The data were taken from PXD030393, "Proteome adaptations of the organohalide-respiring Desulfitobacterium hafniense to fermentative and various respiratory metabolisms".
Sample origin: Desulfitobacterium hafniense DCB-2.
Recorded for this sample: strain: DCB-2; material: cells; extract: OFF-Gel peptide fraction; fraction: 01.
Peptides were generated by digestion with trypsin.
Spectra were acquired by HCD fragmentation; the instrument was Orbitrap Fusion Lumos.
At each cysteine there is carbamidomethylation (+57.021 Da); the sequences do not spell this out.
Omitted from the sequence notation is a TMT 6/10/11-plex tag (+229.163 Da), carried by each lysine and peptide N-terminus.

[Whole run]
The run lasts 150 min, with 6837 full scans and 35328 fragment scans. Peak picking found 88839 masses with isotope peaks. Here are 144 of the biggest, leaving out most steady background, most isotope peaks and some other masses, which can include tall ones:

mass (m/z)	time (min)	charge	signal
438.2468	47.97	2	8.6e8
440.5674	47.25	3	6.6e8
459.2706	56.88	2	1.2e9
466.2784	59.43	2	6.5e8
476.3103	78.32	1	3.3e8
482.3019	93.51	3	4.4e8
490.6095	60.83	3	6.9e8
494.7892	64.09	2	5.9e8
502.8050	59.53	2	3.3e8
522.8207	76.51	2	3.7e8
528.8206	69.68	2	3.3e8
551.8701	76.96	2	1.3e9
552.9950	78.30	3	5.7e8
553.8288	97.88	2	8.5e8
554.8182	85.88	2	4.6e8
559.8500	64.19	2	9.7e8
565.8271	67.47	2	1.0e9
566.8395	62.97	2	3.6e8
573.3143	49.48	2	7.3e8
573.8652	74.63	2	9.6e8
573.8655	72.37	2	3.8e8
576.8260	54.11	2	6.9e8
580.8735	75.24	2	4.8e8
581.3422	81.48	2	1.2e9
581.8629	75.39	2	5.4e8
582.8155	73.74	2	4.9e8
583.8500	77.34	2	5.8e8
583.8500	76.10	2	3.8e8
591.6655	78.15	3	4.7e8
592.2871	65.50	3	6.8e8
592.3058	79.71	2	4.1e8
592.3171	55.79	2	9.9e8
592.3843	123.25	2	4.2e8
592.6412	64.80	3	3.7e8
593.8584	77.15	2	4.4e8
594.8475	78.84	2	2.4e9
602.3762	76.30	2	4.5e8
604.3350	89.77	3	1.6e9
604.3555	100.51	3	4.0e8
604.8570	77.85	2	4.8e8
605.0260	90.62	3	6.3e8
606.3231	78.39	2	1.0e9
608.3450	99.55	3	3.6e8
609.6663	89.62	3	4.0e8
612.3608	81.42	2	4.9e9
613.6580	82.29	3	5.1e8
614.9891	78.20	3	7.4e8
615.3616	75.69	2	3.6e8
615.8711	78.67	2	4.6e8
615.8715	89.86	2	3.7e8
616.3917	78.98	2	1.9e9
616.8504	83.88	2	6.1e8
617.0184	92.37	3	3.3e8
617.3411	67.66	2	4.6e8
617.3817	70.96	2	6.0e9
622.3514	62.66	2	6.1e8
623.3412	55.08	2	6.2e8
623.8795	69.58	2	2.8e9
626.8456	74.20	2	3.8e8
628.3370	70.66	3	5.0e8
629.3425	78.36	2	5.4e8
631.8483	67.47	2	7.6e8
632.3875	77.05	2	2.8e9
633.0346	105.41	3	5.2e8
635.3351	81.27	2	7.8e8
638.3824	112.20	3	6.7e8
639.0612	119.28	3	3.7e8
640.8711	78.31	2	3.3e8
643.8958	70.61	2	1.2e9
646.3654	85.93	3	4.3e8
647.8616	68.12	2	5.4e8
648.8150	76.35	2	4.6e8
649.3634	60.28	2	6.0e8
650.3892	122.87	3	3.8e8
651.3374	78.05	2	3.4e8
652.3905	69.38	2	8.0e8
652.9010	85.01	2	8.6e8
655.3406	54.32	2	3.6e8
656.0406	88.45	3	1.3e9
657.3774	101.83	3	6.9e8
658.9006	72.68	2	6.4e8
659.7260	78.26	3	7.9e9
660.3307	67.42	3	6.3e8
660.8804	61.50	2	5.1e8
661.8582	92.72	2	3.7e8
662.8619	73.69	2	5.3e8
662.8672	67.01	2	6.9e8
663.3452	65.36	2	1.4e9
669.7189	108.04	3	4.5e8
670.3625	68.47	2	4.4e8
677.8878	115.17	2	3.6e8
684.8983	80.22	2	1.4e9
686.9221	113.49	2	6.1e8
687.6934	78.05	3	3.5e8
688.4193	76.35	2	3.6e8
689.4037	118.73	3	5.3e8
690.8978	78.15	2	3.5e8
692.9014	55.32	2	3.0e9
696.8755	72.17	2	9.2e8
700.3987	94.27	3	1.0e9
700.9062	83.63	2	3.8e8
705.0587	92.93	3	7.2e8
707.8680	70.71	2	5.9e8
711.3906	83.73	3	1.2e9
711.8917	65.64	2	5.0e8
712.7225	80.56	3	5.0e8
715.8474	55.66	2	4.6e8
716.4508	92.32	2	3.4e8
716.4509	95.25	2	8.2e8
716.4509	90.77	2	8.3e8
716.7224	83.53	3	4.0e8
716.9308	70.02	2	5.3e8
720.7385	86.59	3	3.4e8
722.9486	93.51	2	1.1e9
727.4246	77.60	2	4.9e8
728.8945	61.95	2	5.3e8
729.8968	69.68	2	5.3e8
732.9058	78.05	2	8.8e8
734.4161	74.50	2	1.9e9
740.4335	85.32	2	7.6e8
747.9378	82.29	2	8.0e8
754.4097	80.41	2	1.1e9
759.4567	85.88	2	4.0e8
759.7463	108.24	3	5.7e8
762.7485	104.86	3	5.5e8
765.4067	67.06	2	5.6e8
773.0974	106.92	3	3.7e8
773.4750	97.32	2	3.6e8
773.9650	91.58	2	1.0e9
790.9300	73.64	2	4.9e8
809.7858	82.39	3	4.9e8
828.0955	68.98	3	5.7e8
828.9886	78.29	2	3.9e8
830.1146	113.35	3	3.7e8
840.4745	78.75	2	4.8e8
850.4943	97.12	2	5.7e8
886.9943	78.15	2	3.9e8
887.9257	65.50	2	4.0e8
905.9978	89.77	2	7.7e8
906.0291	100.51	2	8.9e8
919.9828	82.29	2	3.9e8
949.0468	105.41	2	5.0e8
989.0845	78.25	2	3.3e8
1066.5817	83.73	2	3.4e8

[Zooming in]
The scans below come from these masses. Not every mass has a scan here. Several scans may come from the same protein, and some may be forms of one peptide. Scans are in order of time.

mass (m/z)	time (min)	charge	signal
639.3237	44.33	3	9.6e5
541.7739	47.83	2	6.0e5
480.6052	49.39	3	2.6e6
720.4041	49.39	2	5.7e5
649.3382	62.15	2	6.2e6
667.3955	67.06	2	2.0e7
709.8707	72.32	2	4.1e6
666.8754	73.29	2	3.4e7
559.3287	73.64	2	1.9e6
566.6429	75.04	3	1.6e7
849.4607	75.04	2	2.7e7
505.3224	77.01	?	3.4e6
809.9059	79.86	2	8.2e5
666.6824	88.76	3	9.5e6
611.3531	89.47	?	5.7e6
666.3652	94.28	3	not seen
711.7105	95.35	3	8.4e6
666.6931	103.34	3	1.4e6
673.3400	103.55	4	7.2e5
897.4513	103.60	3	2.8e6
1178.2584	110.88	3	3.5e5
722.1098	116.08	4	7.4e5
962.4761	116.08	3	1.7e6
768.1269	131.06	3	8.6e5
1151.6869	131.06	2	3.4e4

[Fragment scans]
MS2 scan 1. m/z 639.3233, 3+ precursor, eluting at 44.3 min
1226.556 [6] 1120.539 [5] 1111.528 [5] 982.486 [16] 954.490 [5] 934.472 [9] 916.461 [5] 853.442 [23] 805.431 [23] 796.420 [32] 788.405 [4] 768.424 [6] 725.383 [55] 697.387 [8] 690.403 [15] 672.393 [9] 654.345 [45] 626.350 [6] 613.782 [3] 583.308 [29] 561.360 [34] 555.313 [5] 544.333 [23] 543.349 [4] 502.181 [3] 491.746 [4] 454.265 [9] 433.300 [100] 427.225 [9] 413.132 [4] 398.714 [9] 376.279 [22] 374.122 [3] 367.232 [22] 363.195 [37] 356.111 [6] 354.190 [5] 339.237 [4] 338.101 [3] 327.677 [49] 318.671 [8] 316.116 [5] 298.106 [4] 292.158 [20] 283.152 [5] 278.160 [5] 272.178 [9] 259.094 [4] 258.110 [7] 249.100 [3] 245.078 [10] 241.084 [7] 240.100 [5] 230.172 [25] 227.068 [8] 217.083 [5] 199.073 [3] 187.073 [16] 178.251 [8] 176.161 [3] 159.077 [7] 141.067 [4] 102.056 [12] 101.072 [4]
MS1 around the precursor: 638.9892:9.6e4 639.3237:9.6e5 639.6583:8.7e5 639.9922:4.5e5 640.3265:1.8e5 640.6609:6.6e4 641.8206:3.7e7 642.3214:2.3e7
Possible sequences:
1. HSEAAAGEEDEQGK: 99%
Fragment annotation:
101.072  immonium Q
102.056  immonium E
159.077  internal GE-CO
187.073  internal GE
199.073  internal SE-H2O
217.083  internal SE
227.068  internal ED-H2O
230.172  whole tag
240.100  internal EQ-H2O
241.084  internal EE-H2O
245.078  internal ED
258.110  internal EQ
259.094  internal EE
283.152  b3-H2O++
292.158  b3++
298.106  internal GEE-H2O
316.116  internal GEE
318.671  b4-H2O++
327.677  b4++
339.237  a1
354.190  b5-H2O++
356.111  internal EED-H2O
363.195  b5++
367.232  b1
374.122  internal EED
376.279  y1
398.714  b6++
427.225  b7++
433.300  y2
454.265  b2
491.746  b8++
502.181  internal EDEQ
543.349  y3-H2O
544.333  y3-NH3
555.313  a3
561.360  y3
583.308  b3
613.782  b10++
626.350  a4
654.345  b4
672.393  y4-H2O
690.403  y4
697.387  a5
725.383  b5
768.424  a6
788.405  y5-NH3
796.420  b6
805.431  y5
853.442  b7
916.461  y6-H2O
934.472  y6
954.490  a8
982.486  b8
1111.528  b9
1120.539  y8
1226.556  b10

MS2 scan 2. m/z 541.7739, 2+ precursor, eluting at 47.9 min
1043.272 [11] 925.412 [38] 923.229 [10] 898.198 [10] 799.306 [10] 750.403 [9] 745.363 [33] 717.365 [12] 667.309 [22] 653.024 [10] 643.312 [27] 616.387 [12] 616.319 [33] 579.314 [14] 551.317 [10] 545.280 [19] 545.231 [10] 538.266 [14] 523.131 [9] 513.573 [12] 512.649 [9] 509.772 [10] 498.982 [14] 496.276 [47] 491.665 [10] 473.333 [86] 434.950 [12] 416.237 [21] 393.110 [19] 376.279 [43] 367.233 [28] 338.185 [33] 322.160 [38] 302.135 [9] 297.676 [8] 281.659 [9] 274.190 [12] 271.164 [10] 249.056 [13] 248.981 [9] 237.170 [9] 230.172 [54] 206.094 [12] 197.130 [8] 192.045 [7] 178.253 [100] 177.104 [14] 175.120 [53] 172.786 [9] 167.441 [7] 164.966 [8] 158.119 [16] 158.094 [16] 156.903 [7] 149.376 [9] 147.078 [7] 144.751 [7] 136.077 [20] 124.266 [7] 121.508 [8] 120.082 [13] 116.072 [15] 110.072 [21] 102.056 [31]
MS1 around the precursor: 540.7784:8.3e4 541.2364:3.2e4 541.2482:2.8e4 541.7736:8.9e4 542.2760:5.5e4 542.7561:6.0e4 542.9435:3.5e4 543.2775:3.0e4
Possible sequences:
1. ADEAEYR: 95%
Fragment annotation:
102.056  immonium E
136.077  immonium Y
158.094  y1-NH3
175.120  y1
230.172  whole tag
338.185  y2
416.237  b2
538.266  y4
545.280  b3
616.319  b4
667.309  y5
717.365  a5
745.363  b5

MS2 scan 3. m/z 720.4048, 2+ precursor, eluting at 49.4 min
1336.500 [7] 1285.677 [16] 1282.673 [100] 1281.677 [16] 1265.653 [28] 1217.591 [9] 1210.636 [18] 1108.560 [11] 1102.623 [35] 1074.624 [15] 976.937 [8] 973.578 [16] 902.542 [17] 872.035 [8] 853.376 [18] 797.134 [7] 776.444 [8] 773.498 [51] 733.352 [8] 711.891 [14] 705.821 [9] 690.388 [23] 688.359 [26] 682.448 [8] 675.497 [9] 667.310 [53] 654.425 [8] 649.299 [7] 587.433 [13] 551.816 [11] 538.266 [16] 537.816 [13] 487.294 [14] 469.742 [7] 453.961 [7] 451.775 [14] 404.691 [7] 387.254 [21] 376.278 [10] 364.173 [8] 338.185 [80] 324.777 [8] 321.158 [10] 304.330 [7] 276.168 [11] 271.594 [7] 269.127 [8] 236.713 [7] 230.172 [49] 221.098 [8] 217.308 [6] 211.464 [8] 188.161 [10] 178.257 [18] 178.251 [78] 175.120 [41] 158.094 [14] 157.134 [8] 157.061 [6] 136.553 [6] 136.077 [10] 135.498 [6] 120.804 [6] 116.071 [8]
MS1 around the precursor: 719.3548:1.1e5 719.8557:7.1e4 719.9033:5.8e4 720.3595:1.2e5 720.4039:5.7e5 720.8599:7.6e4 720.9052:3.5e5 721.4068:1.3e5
Against scan 2, this peptide measures about 357.26 Da heavier. The peaks in common include scan 2's y1, y2, y4 and y5. Moved by the same mass: that scan's b2 to 773.498 (b3 here), b3 to 902.542 (b4 here), b4 to 973.578 (b5 here), b5 to 1102.623 (b6 here).
Possible sequences:
1. KADEAEYR: 99%
Fragment annotation:
136.077  immonium Y
158.094  y1-NH3
175.120  y1
230.172  whole tag
321.158  y2-NH3
338.185  y2
451.775  b4++
487.294  b5++
538.266  y4
551.816  b6++
587.433  b1
649.299  y5-H2O
667.310  y5
711.891  p-NH3++
773.498  b3
853.376  y7
902.542  b4
973.578  b5
1074.624  a6
1102.623  b6

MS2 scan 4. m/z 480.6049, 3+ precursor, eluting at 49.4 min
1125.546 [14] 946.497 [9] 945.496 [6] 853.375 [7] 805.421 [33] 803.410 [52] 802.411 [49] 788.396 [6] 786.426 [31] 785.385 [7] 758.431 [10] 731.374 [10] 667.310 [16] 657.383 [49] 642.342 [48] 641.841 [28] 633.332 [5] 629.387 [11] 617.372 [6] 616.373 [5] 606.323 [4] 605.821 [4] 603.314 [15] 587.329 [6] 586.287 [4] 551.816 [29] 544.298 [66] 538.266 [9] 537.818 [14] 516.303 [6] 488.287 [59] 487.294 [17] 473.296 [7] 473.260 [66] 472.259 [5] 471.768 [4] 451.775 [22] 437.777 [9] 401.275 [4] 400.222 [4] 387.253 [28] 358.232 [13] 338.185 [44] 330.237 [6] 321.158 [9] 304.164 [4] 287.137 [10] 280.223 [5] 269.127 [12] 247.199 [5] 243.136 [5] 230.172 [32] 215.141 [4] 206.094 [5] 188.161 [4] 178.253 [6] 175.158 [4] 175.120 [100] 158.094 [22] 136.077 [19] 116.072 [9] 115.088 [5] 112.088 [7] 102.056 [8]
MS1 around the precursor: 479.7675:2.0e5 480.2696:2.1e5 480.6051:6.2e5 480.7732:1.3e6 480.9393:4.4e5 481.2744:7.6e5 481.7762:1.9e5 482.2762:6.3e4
The same neutral mass as scan 3, in a different charge state and at about the same time. Recurring here: scan 3's b4++, b5++, b6++, y1, y2, y4, y5 and y7.
Possible sequences:
1. KADEAEYR: 99%
Fragment annotation:
102.056  immonium E
112.088  immonium R-NH3
136.077  immonium Y
158.094  y1-NH3
175.120  y1
230.172  whole tag
321.158  y2-NH3
338.185  y2
387.253  b3++
451.775  b4++
487.294  b5++
538.266  y4
551.816  b6++
667.310  y5
853.375  y7

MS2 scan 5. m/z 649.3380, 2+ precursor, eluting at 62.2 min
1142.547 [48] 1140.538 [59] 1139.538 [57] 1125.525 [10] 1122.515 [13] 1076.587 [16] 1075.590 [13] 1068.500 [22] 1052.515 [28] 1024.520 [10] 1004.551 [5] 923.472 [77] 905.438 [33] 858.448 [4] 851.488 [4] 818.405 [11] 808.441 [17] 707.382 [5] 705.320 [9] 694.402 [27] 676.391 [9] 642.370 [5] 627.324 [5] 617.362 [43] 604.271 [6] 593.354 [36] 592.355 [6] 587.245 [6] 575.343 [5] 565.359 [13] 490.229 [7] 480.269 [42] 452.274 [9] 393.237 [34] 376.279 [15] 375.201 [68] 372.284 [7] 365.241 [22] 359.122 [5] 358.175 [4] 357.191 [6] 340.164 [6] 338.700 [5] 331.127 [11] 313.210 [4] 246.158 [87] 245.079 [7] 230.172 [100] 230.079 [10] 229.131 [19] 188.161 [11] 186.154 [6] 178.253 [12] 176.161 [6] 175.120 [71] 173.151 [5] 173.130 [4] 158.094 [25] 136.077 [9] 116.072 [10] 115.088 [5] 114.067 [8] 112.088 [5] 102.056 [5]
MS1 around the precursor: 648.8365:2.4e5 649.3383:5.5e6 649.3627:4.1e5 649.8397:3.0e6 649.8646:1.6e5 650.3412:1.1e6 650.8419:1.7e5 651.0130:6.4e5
Possible sequences:
1. YSLTNDEAR: 99%
Fragment annotation:
102.056  immonium E
112.088  immonium R-NH3
136.077  immonium Y
158.094  y1-NH3
175.120  y1
229.131  y2-NH3
230.079  internal ND
230.172  whole tag
245.079  internal DE
246.158  y2
331.127  internal TND
357.191  y3-H2O
358.175  y3-NH3
359.122  internal NDE
365.241  a1
375.201  y3
393.237  b1
452.274  a2
480.269  b2
490.229  y4
565.359  a3
575.343  b3-H2O
587.245  y5-NH3
593.354  b3
604.271  y5
676.391  b4-H2O
694.402  b4
705.320  y6
808.441  b5
818.405  y7
905.438  y8
923.472  b6
1024.520  a7
1052.515  b7

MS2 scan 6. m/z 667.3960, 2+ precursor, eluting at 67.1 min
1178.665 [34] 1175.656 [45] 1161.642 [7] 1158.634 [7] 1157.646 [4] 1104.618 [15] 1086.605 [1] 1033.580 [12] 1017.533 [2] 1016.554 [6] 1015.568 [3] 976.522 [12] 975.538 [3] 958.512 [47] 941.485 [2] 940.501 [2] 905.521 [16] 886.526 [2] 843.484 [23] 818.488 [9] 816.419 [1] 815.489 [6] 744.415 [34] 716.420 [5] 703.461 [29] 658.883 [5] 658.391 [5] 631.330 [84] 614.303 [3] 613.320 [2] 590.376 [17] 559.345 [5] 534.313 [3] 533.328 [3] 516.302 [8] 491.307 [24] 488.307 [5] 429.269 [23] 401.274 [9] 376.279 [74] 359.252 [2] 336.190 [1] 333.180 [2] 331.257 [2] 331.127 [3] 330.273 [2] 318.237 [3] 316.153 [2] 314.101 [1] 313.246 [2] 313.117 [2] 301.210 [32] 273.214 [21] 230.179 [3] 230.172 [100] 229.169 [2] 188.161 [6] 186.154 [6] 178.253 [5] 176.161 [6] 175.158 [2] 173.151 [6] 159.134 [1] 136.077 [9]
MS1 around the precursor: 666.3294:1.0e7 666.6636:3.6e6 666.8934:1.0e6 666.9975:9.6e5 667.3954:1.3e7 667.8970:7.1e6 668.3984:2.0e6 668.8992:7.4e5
Possible sequences:
1. AQSDLVDK: 99%
Fragment annotation:
230.172  whole tag
273.214  a1
301.210  b1
313.117  internal QSD-H2O
316.153  internal SDL
331.127  internal QSD
359.252  y1-NH3
376.279  y1
401.274  a2
429.269  b2
488.307  a3
491.307  y2
516.302  b3
590.376  y3
613.320  b4-H2O
614.303  b4-NH3
631.330  b4
658.391  p-H2O++
658.883  p-NH3++
703.461  y4
716.420  a5
744.415  b5
815.489  a6
818.488  y5
843.484  b6
905.521  y6
940.501  b7-H2O
941.485  b7-NH3
958.512  b7
1015.568  y7-H2O
1016.554  y7-NH3
1033.580  y7

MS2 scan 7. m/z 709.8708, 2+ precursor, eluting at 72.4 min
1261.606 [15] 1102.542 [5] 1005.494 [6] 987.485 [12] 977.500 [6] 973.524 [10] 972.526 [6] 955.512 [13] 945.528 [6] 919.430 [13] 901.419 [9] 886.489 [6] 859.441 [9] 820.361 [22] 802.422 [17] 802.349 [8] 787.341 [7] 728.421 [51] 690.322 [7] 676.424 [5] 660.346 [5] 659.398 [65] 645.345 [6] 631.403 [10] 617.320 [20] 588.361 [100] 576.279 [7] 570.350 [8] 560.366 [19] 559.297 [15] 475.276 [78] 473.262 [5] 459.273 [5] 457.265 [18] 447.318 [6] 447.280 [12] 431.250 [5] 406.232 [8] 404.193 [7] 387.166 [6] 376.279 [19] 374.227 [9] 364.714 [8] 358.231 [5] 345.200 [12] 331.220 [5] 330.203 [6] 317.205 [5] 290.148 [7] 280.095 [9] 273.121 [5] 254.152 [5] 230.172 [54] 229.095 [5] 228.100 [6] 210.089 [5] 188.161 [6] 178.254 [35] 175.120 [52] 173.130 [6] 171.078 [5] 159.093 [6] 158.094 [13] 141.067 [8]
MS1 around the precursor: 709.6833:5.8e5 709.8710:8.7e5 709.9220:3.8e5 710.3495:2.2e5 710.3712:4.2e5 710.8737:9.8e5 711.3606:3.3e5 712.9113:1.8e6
Possible sequences:
1. TLNEDWNAAR: 65%
Fragment annotation:
158.094  y1-NH3
159.093  immonium W
175.120  y1
230.172  whole tag
331.220  b1
617.320  y5
802.422  b5
1102.542  b7

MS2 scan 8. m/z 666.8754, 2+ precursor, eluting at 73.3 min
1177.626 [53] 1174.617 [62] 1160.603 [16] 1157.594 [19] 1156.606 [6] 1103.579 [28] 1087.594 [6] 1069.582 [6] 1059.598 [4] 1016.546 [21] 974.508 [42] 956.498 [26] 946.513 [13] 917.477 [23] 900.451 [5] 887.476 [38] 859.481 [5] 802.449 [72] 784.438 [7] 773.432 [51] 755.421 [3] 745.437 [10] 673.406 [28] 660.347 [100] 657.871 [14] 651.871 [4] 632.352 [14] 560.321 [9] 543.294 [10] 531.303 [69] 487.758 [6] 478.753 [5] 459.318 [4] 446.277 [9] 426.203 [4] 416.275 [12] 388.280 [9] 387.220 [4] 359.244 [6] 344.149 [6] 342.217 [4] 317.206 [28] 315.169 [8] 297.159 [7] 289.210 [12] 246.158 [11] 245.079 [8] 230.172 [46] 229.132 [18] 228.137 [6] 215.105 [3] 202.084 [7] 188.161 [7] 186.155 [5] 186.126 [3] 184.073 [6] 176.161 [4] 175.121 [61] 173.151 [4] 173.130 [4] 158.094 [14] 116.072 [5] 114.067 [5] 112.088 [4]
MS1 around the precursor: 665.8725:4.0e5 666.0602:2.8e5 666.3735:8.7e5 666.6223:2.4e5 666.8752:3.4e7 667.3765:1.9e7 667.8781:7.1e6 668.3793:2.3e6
Possible sequences:
1. SVDEINSIAR: 99%
Fragment annotation:
112.088  immonium R-NH3
158.094  y1-NH3
175.121  y1
184.073  internal NS-H2O
202.084  internal NS
215.105  internal VD
228.137  internal IN
229.132  y2-NH3
230.172  whole tag
245.079  internal DE
246.158  y2
289.210  a1
297.159  internal INS-H2O
315.169  internal INS
317.206  b1
342.217  y3-NH3
344.149  internal VDE
359.244  y3
388.280  a2
416.275  b2
446.277  y4
531.303  b3
543.294  y5-NH3
560.321  y5
632.352  a4
657.871  p-H2O++
660.347  b4
673.406  y6
745.437  a5
755.421  b5-H2O
773.432  b5
784.438  y7-H2O
802.449  y7
859.481  a6
887.476  b6
900.451  y8-NH3
917.477  y8
946.513  a7
956.498  b7-H2O
974.508  b7
1016.546  y9
1059.598  a8
1069.582  b8-H2O
1087.594  b8

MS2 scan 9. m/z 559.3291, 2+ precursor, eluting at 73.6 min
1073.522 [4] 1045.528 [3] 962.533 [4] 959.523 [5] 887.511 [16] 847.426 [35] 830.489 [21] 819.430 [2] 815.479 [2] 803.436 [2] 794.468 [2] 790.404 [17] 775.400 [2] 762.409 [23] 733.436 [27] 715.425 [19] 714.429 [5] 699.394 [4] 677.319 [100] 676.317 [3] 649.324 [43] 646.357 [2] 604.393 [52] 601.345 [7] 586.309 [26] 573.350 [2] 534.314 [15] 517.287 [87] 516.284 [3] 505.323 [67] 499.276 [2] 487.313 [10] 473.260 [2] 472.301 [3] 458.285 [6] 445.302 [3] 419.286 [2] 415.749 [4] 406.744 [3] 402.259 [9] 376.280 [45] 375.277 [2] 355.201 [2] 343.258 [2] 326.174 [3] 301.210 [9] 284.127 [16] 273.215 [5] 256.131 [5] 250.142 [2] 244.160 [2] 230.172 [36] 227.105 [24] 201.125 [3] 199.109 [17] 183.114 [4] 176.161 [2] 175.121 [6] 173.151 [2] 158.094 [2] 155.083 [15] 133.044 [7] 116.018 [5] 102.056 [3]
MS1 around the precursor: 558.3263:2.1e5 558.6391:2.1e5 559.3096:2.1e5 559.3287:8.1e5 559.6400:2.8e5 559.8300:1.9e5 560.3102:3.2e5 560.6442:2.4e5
Possible sequences:
1. LEELTQR: 75%
Fragment annotation:
102.056  immonium E
158.094  y1-NH3
175.121  y1
230.172  whole tag
343.258  b1
472.301  b2
573.350  a3
601.345  b3
646.357  y5
714.429  b4
775.400  y6
815.479  b5

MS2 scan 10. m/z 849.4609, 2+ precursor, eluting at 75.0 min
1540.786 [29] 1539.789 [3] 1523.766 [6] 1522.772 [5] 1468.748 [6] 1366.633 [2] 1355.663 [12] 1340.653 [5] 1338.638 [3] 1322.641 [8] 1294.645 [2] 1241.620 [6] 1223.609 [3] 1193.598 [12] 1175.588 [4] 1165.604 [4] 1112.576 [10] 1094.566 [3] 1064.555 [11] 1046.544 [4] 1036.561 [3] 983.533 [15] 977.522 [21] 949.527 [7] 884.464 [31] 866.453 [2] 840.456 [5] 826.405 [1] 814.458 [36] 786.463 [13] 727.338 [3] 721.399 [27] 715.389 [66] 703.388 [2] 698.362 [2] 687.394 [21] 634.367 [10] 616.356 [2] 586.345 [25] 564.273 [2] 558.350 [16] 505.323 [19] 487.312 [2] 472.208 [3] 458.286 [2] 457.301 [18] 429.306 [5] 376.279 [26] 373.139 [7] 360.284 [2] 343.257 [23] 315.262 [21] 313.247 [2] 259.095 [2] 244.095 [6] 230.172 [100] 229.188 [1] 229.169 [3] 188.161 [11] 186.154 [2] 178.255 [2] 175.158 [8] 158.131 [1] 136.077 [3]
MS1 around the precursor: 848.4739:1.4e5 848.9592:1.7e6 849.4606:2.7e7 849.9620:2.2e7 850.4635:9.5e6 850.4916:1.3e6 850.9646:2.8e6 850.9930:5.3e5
Possible sequences:
1. LNEEVYSEEK: 99%
Fragment annotation:
136.077  immonium Y
230.172  whole tag
244.095  internal NE
259.095  internal EE
315.262  a1
343.257  b1
373.139  internal NEE
376.279  y1
429.306  a2
457.301  b2
472.208  internal NEEV
487.312  y2-H2O
505.323  y2
558.350  a3
586.345  b3
616.356  y3-H2O
634.367  y3
687.394  a4
698.362  b4-NH3
703.388  y4-H2O
715.389  b4
721.399  y4
786.463  a5
814.458  b5
840.456  p-H2O++
866.453  y5-H2O
884.464  y5
949.527  a6
977.522  b6
983.533  y6
1036.561  a7
1046.544  b7-H2O
1064.555  b7
1094.566  y7-H2O
1112.576  y7
1165.604  a8
1175.588  b8-H2O
1193.598  b8
1223.609  y8-H2O
1241.620  y8
1294.645  a9
1322.641  b9
1338.638  y9-NH3
1355.663  y9

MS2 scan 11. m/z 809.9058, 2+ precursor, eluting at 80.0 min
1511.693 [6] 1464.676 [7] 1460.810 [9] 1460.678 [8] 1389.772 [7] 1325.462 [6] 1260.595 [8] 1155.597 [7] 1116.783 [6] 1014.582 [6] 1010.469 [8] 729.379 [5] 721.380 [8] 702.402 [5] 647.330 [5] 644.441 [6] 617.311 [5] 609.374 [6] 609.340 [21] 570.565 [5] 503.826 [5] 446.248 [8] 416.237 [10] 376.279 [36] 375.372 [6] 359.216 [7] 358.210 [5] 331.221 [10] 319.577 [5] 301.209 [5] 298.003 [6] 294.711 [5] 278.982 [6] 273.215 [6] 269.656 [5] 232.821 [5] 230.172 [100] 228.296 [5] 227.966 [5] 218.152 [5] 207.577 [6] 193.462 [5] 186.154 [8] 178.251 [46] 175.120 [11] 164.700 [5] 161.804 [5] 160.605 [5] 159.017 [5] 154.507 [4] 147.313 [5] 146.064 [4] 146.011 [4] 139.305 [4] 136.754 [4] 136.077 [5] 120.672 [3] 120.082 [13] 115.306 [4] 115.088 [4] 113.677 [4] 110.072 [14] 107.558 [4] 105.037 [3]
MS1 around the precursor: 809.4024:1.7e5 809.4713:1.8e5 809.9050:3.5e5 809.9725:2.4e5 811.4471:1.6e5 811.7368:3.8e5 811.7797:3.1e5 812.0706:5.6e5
Possible sequences:
1. ESFQSSDSFSLR: 60%
Fragment annotation:
120.082  immonium F
175.120  y1
230.172  whole tag
331.221  a1
358.210  y3-NH3
359.216  b1
446.248  b2
609.340  y5
721.380  b4
1010.469  b7
1260.595  y11

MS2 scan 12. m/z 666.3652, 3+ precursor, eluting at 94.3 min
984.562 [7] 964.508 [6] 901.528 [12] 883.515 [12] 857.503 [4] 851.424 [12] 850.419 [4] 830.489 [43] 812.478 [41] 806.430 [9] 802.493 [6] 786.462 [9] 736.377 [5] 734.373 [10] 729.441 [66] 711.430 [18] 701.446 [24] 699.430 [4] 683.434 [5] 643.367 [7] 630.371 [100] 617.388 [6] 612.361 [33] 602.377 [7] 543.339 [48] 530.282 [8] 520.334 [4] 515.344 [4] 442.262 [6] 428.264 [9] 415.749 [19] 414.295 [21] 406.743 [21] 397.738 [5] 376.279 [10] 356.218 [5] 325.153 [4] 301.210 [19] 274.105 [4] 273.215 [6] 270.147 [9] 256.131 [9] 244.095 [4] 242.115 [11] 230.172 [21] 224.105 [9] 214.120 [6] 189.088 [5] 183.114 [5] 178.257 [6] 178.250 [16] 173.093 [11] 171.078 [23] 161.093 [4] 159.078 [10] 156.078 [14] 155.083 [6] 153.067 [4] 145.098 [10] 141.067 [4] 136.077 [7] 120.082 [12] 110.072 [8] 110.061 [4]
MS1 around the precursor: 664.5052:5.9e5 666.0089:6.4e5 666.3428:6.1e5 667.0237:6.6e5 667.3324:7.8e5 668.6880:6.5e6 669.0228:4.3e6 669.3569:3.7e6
Possible sequences:
1. ANDLYLPEESLM[+15.9949]K: 90%
Fragment annotation:
136.077  immonium Y
230.172  whole tag
273.215  a1
301.210  b1
376.279  y1
530.282  b3
643.367  b4
806.430  b5

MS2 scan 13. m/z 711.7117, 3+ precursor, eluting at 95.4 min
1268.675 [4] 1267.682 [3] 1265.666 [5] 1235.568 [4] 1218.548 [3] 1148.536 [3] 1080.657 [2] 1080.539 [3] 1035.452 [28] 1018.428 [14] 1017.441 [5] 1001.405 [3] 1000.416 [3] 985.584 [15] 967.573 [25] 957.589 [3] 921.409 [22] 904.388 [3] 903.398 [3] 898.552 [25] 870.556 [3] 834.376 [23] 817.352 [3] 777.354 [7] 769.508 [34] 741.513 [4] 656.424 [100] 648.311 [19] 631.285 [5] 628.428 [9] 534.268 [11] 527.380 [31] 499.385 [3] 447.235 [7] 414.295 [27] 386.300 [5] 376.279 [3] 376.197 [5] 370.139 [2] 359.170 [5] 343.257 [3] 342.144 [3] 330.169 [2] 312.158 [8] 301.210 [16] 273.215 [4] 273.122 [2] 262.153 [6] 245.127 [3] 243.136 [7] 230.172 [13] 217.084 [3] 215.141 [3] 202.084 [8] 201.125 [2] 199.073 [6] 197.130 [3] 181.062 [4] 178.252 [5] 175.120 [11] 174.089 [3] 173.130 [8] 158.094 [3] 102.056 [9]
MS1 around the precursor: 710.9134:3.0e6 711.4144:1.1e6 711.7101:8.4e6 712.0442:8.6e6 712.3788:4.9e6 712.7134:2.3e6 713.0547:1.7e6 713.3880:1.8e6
Possible sequences:
1. AILELESLNSGENSANSR: 99%
Fragment annotation:
102.056  immonium E
158.094  y1-NH3
173.130  internal SL-CO
174.089  internal NS-CO
175.120  y1
199.073  internal ES-H2O
201.125  internal SL
202.084  internal NS
215.141  internal LE-CO
217.084  internal ES
230.172  whole tag
243.136  internal LE
245.127  y2-NH3
262.153  y2
273.122  internal NSA
273.215  a1
301.210  b1
312.158  internal LES-H2O
330.169  internal LES
359.170  y3-NH3
376.197  y3
386.300  a2
414.295  b2
447.235  y4
499.385  a3
527.380  b3
534.268  y5
628.428  a4
631.285  y6-NH3
648.311  y6
656.424  b4
741.513  a5
769.508  b5
777.354  y7
817.352  y8-NH3
834.376  y8
870.556  a6
898.552  b6
903.398  y9-H2O
904.388  y9-NH3
921.409  y9
957.589  a7
967.573  b7-H2O
985.584  b7
1017.441  y10-H2O
1018.428  y10-NH3
1035.452  y10
1080.657  b8-H2O
1148.536  y11
1218.548  y12-NH3
1235.568  y12

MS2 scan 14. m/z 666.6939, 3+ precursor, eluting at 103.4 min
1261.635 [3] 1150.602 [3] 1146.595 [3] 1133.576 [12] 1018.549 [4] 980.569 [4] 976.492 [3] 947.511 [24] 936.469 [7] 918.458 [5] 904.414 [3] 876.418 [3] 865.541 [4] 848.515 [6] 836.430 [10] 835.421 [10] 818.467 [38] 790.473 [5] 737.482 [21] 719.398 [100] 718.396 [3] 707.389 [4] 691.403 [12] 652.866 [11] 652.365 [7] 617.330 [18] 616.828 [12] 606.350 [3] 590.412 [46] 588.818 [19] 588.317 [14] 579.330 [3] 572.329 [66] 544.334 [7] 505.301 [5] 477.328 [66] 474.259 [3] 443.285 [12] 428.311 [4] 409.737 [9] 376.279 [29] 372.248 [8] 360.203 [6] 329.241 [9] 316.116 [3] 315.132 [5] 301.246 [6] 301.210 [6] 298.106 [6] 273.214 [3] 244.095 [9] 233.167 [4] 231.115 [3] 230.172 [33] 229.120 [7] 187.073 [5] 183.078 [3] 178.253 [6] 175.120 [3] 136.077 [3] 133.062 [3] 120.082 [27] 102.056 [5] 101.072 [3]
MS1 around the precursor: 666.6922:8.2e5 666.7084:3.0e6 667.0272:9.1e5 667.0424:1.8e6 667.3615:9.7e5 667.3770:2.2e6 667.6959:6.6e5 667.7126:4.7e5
Possible sequences:
1. FGATNDTIIEQSGIFR: 90%
Fragment annotation:
101.072  immonium Q
102.056  immonium E
120.082  immonium F
175.120  y1
230.172  whole tag
505.301  b3
579.330  y5
606.350  b4
707.389  y6
835.421  b6
836.430  y7
918.458  b7-H2O
936.469  b7

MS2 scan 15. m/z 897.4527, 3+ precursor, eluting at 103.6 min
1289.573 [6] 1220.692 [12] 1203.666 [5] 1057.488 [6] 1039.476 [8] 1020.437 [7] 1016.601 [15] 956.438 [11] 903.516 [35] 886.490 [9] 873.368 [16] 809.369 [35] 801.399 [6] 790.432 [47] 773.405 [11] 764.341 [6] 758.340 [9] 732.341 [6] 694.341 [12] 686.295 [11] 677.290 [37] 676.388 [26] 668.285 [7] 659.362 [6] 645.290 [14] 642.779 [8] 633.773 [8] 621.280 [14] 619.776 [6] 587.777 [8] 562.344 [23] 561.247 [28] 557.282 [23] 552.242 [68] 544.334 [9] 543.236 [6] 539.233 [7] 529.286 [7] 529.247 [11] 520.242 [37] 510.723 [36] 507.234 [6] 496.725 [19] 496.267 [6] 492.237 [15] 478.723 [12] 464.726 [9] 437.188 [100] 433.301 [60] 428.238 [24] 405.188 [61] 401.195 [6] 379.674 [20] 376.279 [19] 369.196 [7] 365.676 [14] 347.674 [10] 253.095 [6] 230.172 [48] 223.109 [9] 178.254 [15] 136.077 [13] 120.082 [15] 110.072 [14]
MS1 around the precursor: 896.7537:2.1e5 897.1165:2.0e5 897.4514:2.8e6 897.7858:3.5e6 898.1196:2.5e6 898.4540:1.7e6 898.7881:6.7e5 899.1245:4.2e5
Possible sequences:
1. M[+15.9949]DEHDFTYSVGFLLNNEGK: 99%
Fragment annotation:
110.072  immonium H
120.082  immonium F
136.077  immonium Y
230.172  whole tag
253.095  internal HD
376.279  y1
379.674  b4++
428.238  b2-CH4SO
433.301  y2
437.188  b5++
492.237  b2
510.723  b6++
544.334  y3-H2O
552.242  b7-H2O++
557.282  b3-CH4SO
561.247  b7++
562.344  y3
621.280  b3
633.773  b8-H2O++
642.779  b8++
659.362  y4-NH3
676.388  y4
677.290  b9-H2O++
686.295  b9++
694.341  b4-CH4SO
758.340  b4
764.341  b11++
773.405  y5-NH3
790.432  y5
809.369  b5-CH4SO
873.368  b5
886.490  y6-NH3
903.516  y6
956.438  b6-CH4SO
1016.601  y7
1020.437  b6
1057.488  b7-CH4SO
1203.666  y9-NH3
1220.692  y9

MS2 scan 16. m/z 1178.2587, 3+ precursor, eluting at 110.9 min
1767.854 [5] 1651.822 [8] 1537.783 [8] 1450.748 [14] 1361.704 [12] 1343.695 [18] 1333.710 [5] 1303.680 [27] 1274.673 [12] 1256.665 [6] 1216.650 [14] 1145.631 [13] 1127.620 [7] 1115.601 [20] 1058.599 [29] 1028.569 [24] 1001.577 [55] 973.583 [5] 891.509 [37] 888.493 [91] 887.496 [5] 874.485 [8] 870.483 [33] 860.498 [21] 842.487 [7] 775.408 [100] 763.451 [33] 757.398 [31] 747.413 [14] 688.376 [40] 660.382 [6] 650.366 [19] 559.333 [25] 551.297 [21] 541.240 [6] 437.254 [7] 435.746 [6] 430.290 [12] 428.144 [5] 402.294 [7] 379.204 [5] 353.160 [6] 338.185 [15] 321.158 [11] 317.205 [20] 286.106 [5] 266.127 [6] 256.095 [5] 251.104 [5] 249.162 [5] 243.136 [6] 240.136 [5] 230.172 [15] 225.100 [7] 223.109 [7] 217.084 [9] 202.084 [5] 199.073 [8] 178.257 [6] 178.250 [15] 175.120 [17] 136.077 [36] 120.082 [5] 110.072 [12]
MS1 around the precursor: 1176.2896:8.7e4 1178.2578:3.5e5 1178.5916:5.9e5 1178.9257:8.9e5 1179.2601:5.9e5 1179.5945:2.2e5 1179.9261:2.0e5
Possible sequences:
1. SIEESILGSESYLEDNSFSTSHQLVNVYR: 99%
Fragment annotation:
110.072  immonium H
120.082  immonium F
136.077  immonium Y
175.120  y1
199.073  internal ES-H2O
202.084  internal NS
217.084  internal ES
223.109  internal SY-CO
225.100  internal SH
230.172  whole tag
243.136  internal IE
251.104  internal SY
266.127  internal HQ
317.205  b1
321.158  y2-NH3
338.185  y2
353.160  internal SHQ
402.294  a2
430.290  b2
437.254  y3
551.297  y4
559.333  b3
650.366  y5
660.382  a4
688.376  b4
747.413  a5
757.398  b5-H2O
763.451  y6
775.408  b5
860.498  a6
870.483  b6-H2O
874.485  y7-NH3
888.493  b6
891.509  y7
973.583  a7
1001.577  b7
1028.569  y8
1058.599  b8
1115.601  y9
1127.620  b9-H2O
1145.631  b9
1216.650  y10
1256.665  b10-H2O
1274.673  b10
1303.680  y11
1333.710  a11
1343.695  b11-H2O
1361.704  b11
1450.748  y12
1537.783  y13
1651.822  y14

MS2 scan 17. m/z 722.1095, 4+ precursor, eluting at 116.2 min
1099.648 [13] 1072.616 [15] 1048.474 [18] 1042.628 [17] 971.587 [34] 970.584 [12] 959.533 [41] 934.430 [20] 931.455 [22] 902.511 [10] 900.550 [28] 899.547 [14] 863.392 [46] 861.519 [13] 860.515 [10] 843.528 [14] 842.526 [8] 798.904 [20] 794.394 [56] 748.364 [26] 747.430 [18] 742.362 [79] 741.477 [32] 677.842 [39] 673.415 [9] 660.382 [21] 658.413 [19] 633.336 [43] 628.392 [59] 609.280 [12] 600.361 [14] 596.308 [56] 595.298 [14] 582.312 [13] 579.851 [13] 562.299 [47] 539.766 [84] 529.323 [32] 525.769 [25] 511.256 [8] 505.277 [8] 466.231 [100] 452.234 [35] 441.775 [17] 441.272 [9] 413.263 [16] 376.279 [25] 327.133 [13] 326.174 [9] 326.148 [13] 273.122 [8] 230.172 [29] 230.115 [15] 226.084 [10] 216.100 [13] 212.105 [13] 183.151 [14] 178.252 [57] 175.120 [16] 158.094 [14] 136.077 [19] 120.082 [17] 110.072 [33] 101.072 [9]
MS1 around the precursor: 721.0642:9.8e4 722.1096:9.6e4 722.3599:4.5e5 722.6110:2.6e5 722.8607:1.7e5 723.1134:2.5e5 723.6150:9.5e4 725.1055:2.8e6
Possible sequences:
1. YSDQAHFIYELLQNADDAGATSAR: 99%
Fragment annotation:
101.072  immonium Q
110.072  immonium H
120.082  immonium F
136.077  immonium Y
158.094  y1-NH3
175.120  y1
212.105  internal GAT-H2O
230.115  internal GAT
230.172  whole tag
466.231  b6++
505.277  y5
539.766  b7++
562.299  y6
595.298  b3
596.308  b8++
633.336  y7
677.842  b9++
742.362  b10++
748.364  y8
794.394  b5
798.904  b11++
863.392  y9
931.455  b6
934.430  y10
1048.474  y11

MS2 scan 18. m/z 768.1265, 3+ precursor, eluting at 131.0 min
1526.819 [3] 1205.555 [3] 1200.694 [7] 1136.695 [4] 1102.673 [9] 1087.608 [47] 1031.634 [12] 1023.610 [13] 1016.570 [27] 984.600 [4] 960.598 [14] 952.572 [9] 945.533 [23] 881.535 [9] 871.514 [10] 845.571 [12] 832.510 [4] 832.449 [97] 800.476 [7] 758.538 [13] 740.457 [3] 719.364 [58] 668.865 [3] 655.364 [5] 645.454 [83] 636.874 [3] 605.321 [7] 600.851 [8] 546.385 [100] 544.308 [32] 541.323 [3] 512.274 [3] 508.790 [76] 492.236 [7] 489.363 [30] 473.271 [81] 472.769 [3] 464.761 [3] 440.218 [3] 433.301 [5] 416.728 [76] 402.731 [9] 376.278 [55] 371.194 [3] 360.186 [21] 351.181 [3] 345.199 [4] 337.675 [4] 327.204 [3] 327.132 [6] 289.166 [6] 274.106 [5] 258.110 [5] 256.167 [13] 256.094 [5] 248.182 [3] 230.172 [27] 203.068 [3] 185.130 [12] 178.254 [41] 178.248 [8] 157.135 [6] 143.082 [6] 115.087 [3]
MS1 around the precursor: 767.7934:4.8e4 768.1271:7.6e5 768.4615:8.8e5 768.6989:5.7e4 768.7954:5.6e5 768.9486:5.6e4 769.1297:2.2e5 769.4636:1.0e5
Possible sequences:
1. DM[+15.9949]INLLAALAADSIVGLK: 99%
Fragment annotation:
115.087  internal AA-CO
143.082  internal AA
157.135  internal LA-CO
185.130  internal LA
203.068  internal DS
230.172  whole tag
256.094  internal ADS-H2O
256.167  internal LAA
258.110  internal AAD
274.106  internal ADS
327.204  internal AALA
345.199  b1
371.194  internal LAAD
376.278  y1
489.363  y2
492.236  b2
541.323  b3-CH4SO
546.385  y3
605.321  b3
645.454  y4
655.364  b4-CH4SO
719.364  b4
758.538  y5
832.449  b5
845.571  y6
881.535  b6-CH4SO
945.533  b6
952.572  b7-CH4SO
960.598  y7
1016.570  b7
1023.610  b8-CH4SO
1031.634  y8
1087.608  b8
1102.673  y9
1136.695  b9-CH4SO
1200.694  b9
1526.819  b13-H2O

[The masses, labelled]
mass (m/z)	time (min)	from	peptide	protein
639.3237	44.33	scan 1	HSEAAAGEEDEQGK	Superfamily I DNA/RNA helicase (B8FV53)
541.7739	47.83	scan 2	ADEAEYR	Methyltransferase type 11 (B8G0Y2)
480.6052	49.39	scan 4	KADEAEYR	Methyltransferase type 11 (B8G0Y2)
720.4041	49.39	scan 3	KADEAEYR	Methyltransferase type 11 (B8G0Y2)
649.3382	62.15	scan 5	YSLTNDEAR	Superfamily I DNA/RNA helicase (B8FV53)
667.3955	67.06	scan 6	AQSDLVDK	Superfamily I DNA/RNA helicase (B8FV53)
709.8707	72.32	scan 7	TLNEDWNAAR (uncertain)	Methyltransferase type 11 (B8G0Y2), if the peptide is right
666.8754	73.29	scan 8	SVDEINSIAR	Superfamily I DNA/RNA helicase (B8FV53)
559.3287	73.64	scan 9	LEELTQR (uncertain)	Superfamily I DNA/RNA helicase (B8FV53), if the peptide is right
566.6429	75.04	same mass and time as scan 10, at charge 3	LNEEVYSEEK	Methyltransferase type 11 (B8G0Y2)
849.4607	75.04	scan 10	LNEEVYSEEK	Methyltransferase type 11 (B8G0Y2)
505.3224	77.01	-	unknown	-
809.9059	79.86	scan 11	ESFQSSDSFSLR (uncertain)	Superfamily I DNA/RNA helicase (B8FV53), if the peptide is right
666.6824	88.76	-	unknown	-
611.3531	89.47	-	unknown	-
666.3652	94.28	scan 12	ANDLYLPEESLM[+15.9949]K	Superfamily I DNA/RNA helicase (B8FV53)
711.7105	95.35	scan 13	AILELESLNSGENSANSR	Superfamily I DNA/RNA helicase (B8FV53)
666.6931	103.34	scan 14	FGATNDTIIEQSGIFR	Superfamily I DNA/RNA helicase (B8FV53)
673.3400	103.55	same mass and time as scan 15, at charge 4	M[+15.9949]DEHDFTYSVGFLLNNEGK	Superfamily I DNA/RNA helicase (B8FV53)
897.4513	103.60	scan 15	M[+15.9949]DEHDFTYSVGFLLNNEGK	Superfamily I DNA/RNA helicase (B8FV53)
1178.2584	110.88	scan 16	SIEESILGSESYLEDNSFSTSHQLVNVYR	Superfamily I DNA/RNA helicase (B8FV53)
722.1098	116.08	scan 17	YSDQAHFIYELLQNADDAGATSAR	Superfamily I DNA/RNA helicase (B8FV53)
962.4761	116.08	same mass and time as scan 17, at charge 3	YSDQAHFIYELLQNADDAGATSAR	Superfamily I DNA/RNA helicase (B8FV53)
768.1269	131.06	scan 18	DM[+15.9949]INLLAALAADSIVGLK	Superfamily I DNA/RNA helicase (B8FV53)
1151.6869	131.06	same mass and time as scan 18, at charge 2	DM[+15.9949]INLLAALAADSIVGLK	Superfamily I DNA/RNA helicase (B8FV53)

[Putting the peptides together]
- Scans 1, 5, 6, 8, 12, 13, 14, 15, 16, 17 and 18: 11 peptides of Superfamily I DNA/RNA helicase (Dhaf_0634, B8FV53). These scans cover residues 39-62, 257-275, 321-338, 627-639, 809-817, 874-887, 951-960, 981-998, 1186-1201, 1426-1433 and 1535-1563 of its 1584 residues. Scans 9 and 11 may belong here too.
- Scans 2, 3, 4 and 10: 3 peptides of Methyltransferase type 11 (Dhaf_0334, B8G0Y2). These scans cover residues 165-172 and 225-234 of its 257 residues. Scan 7 may belong here too.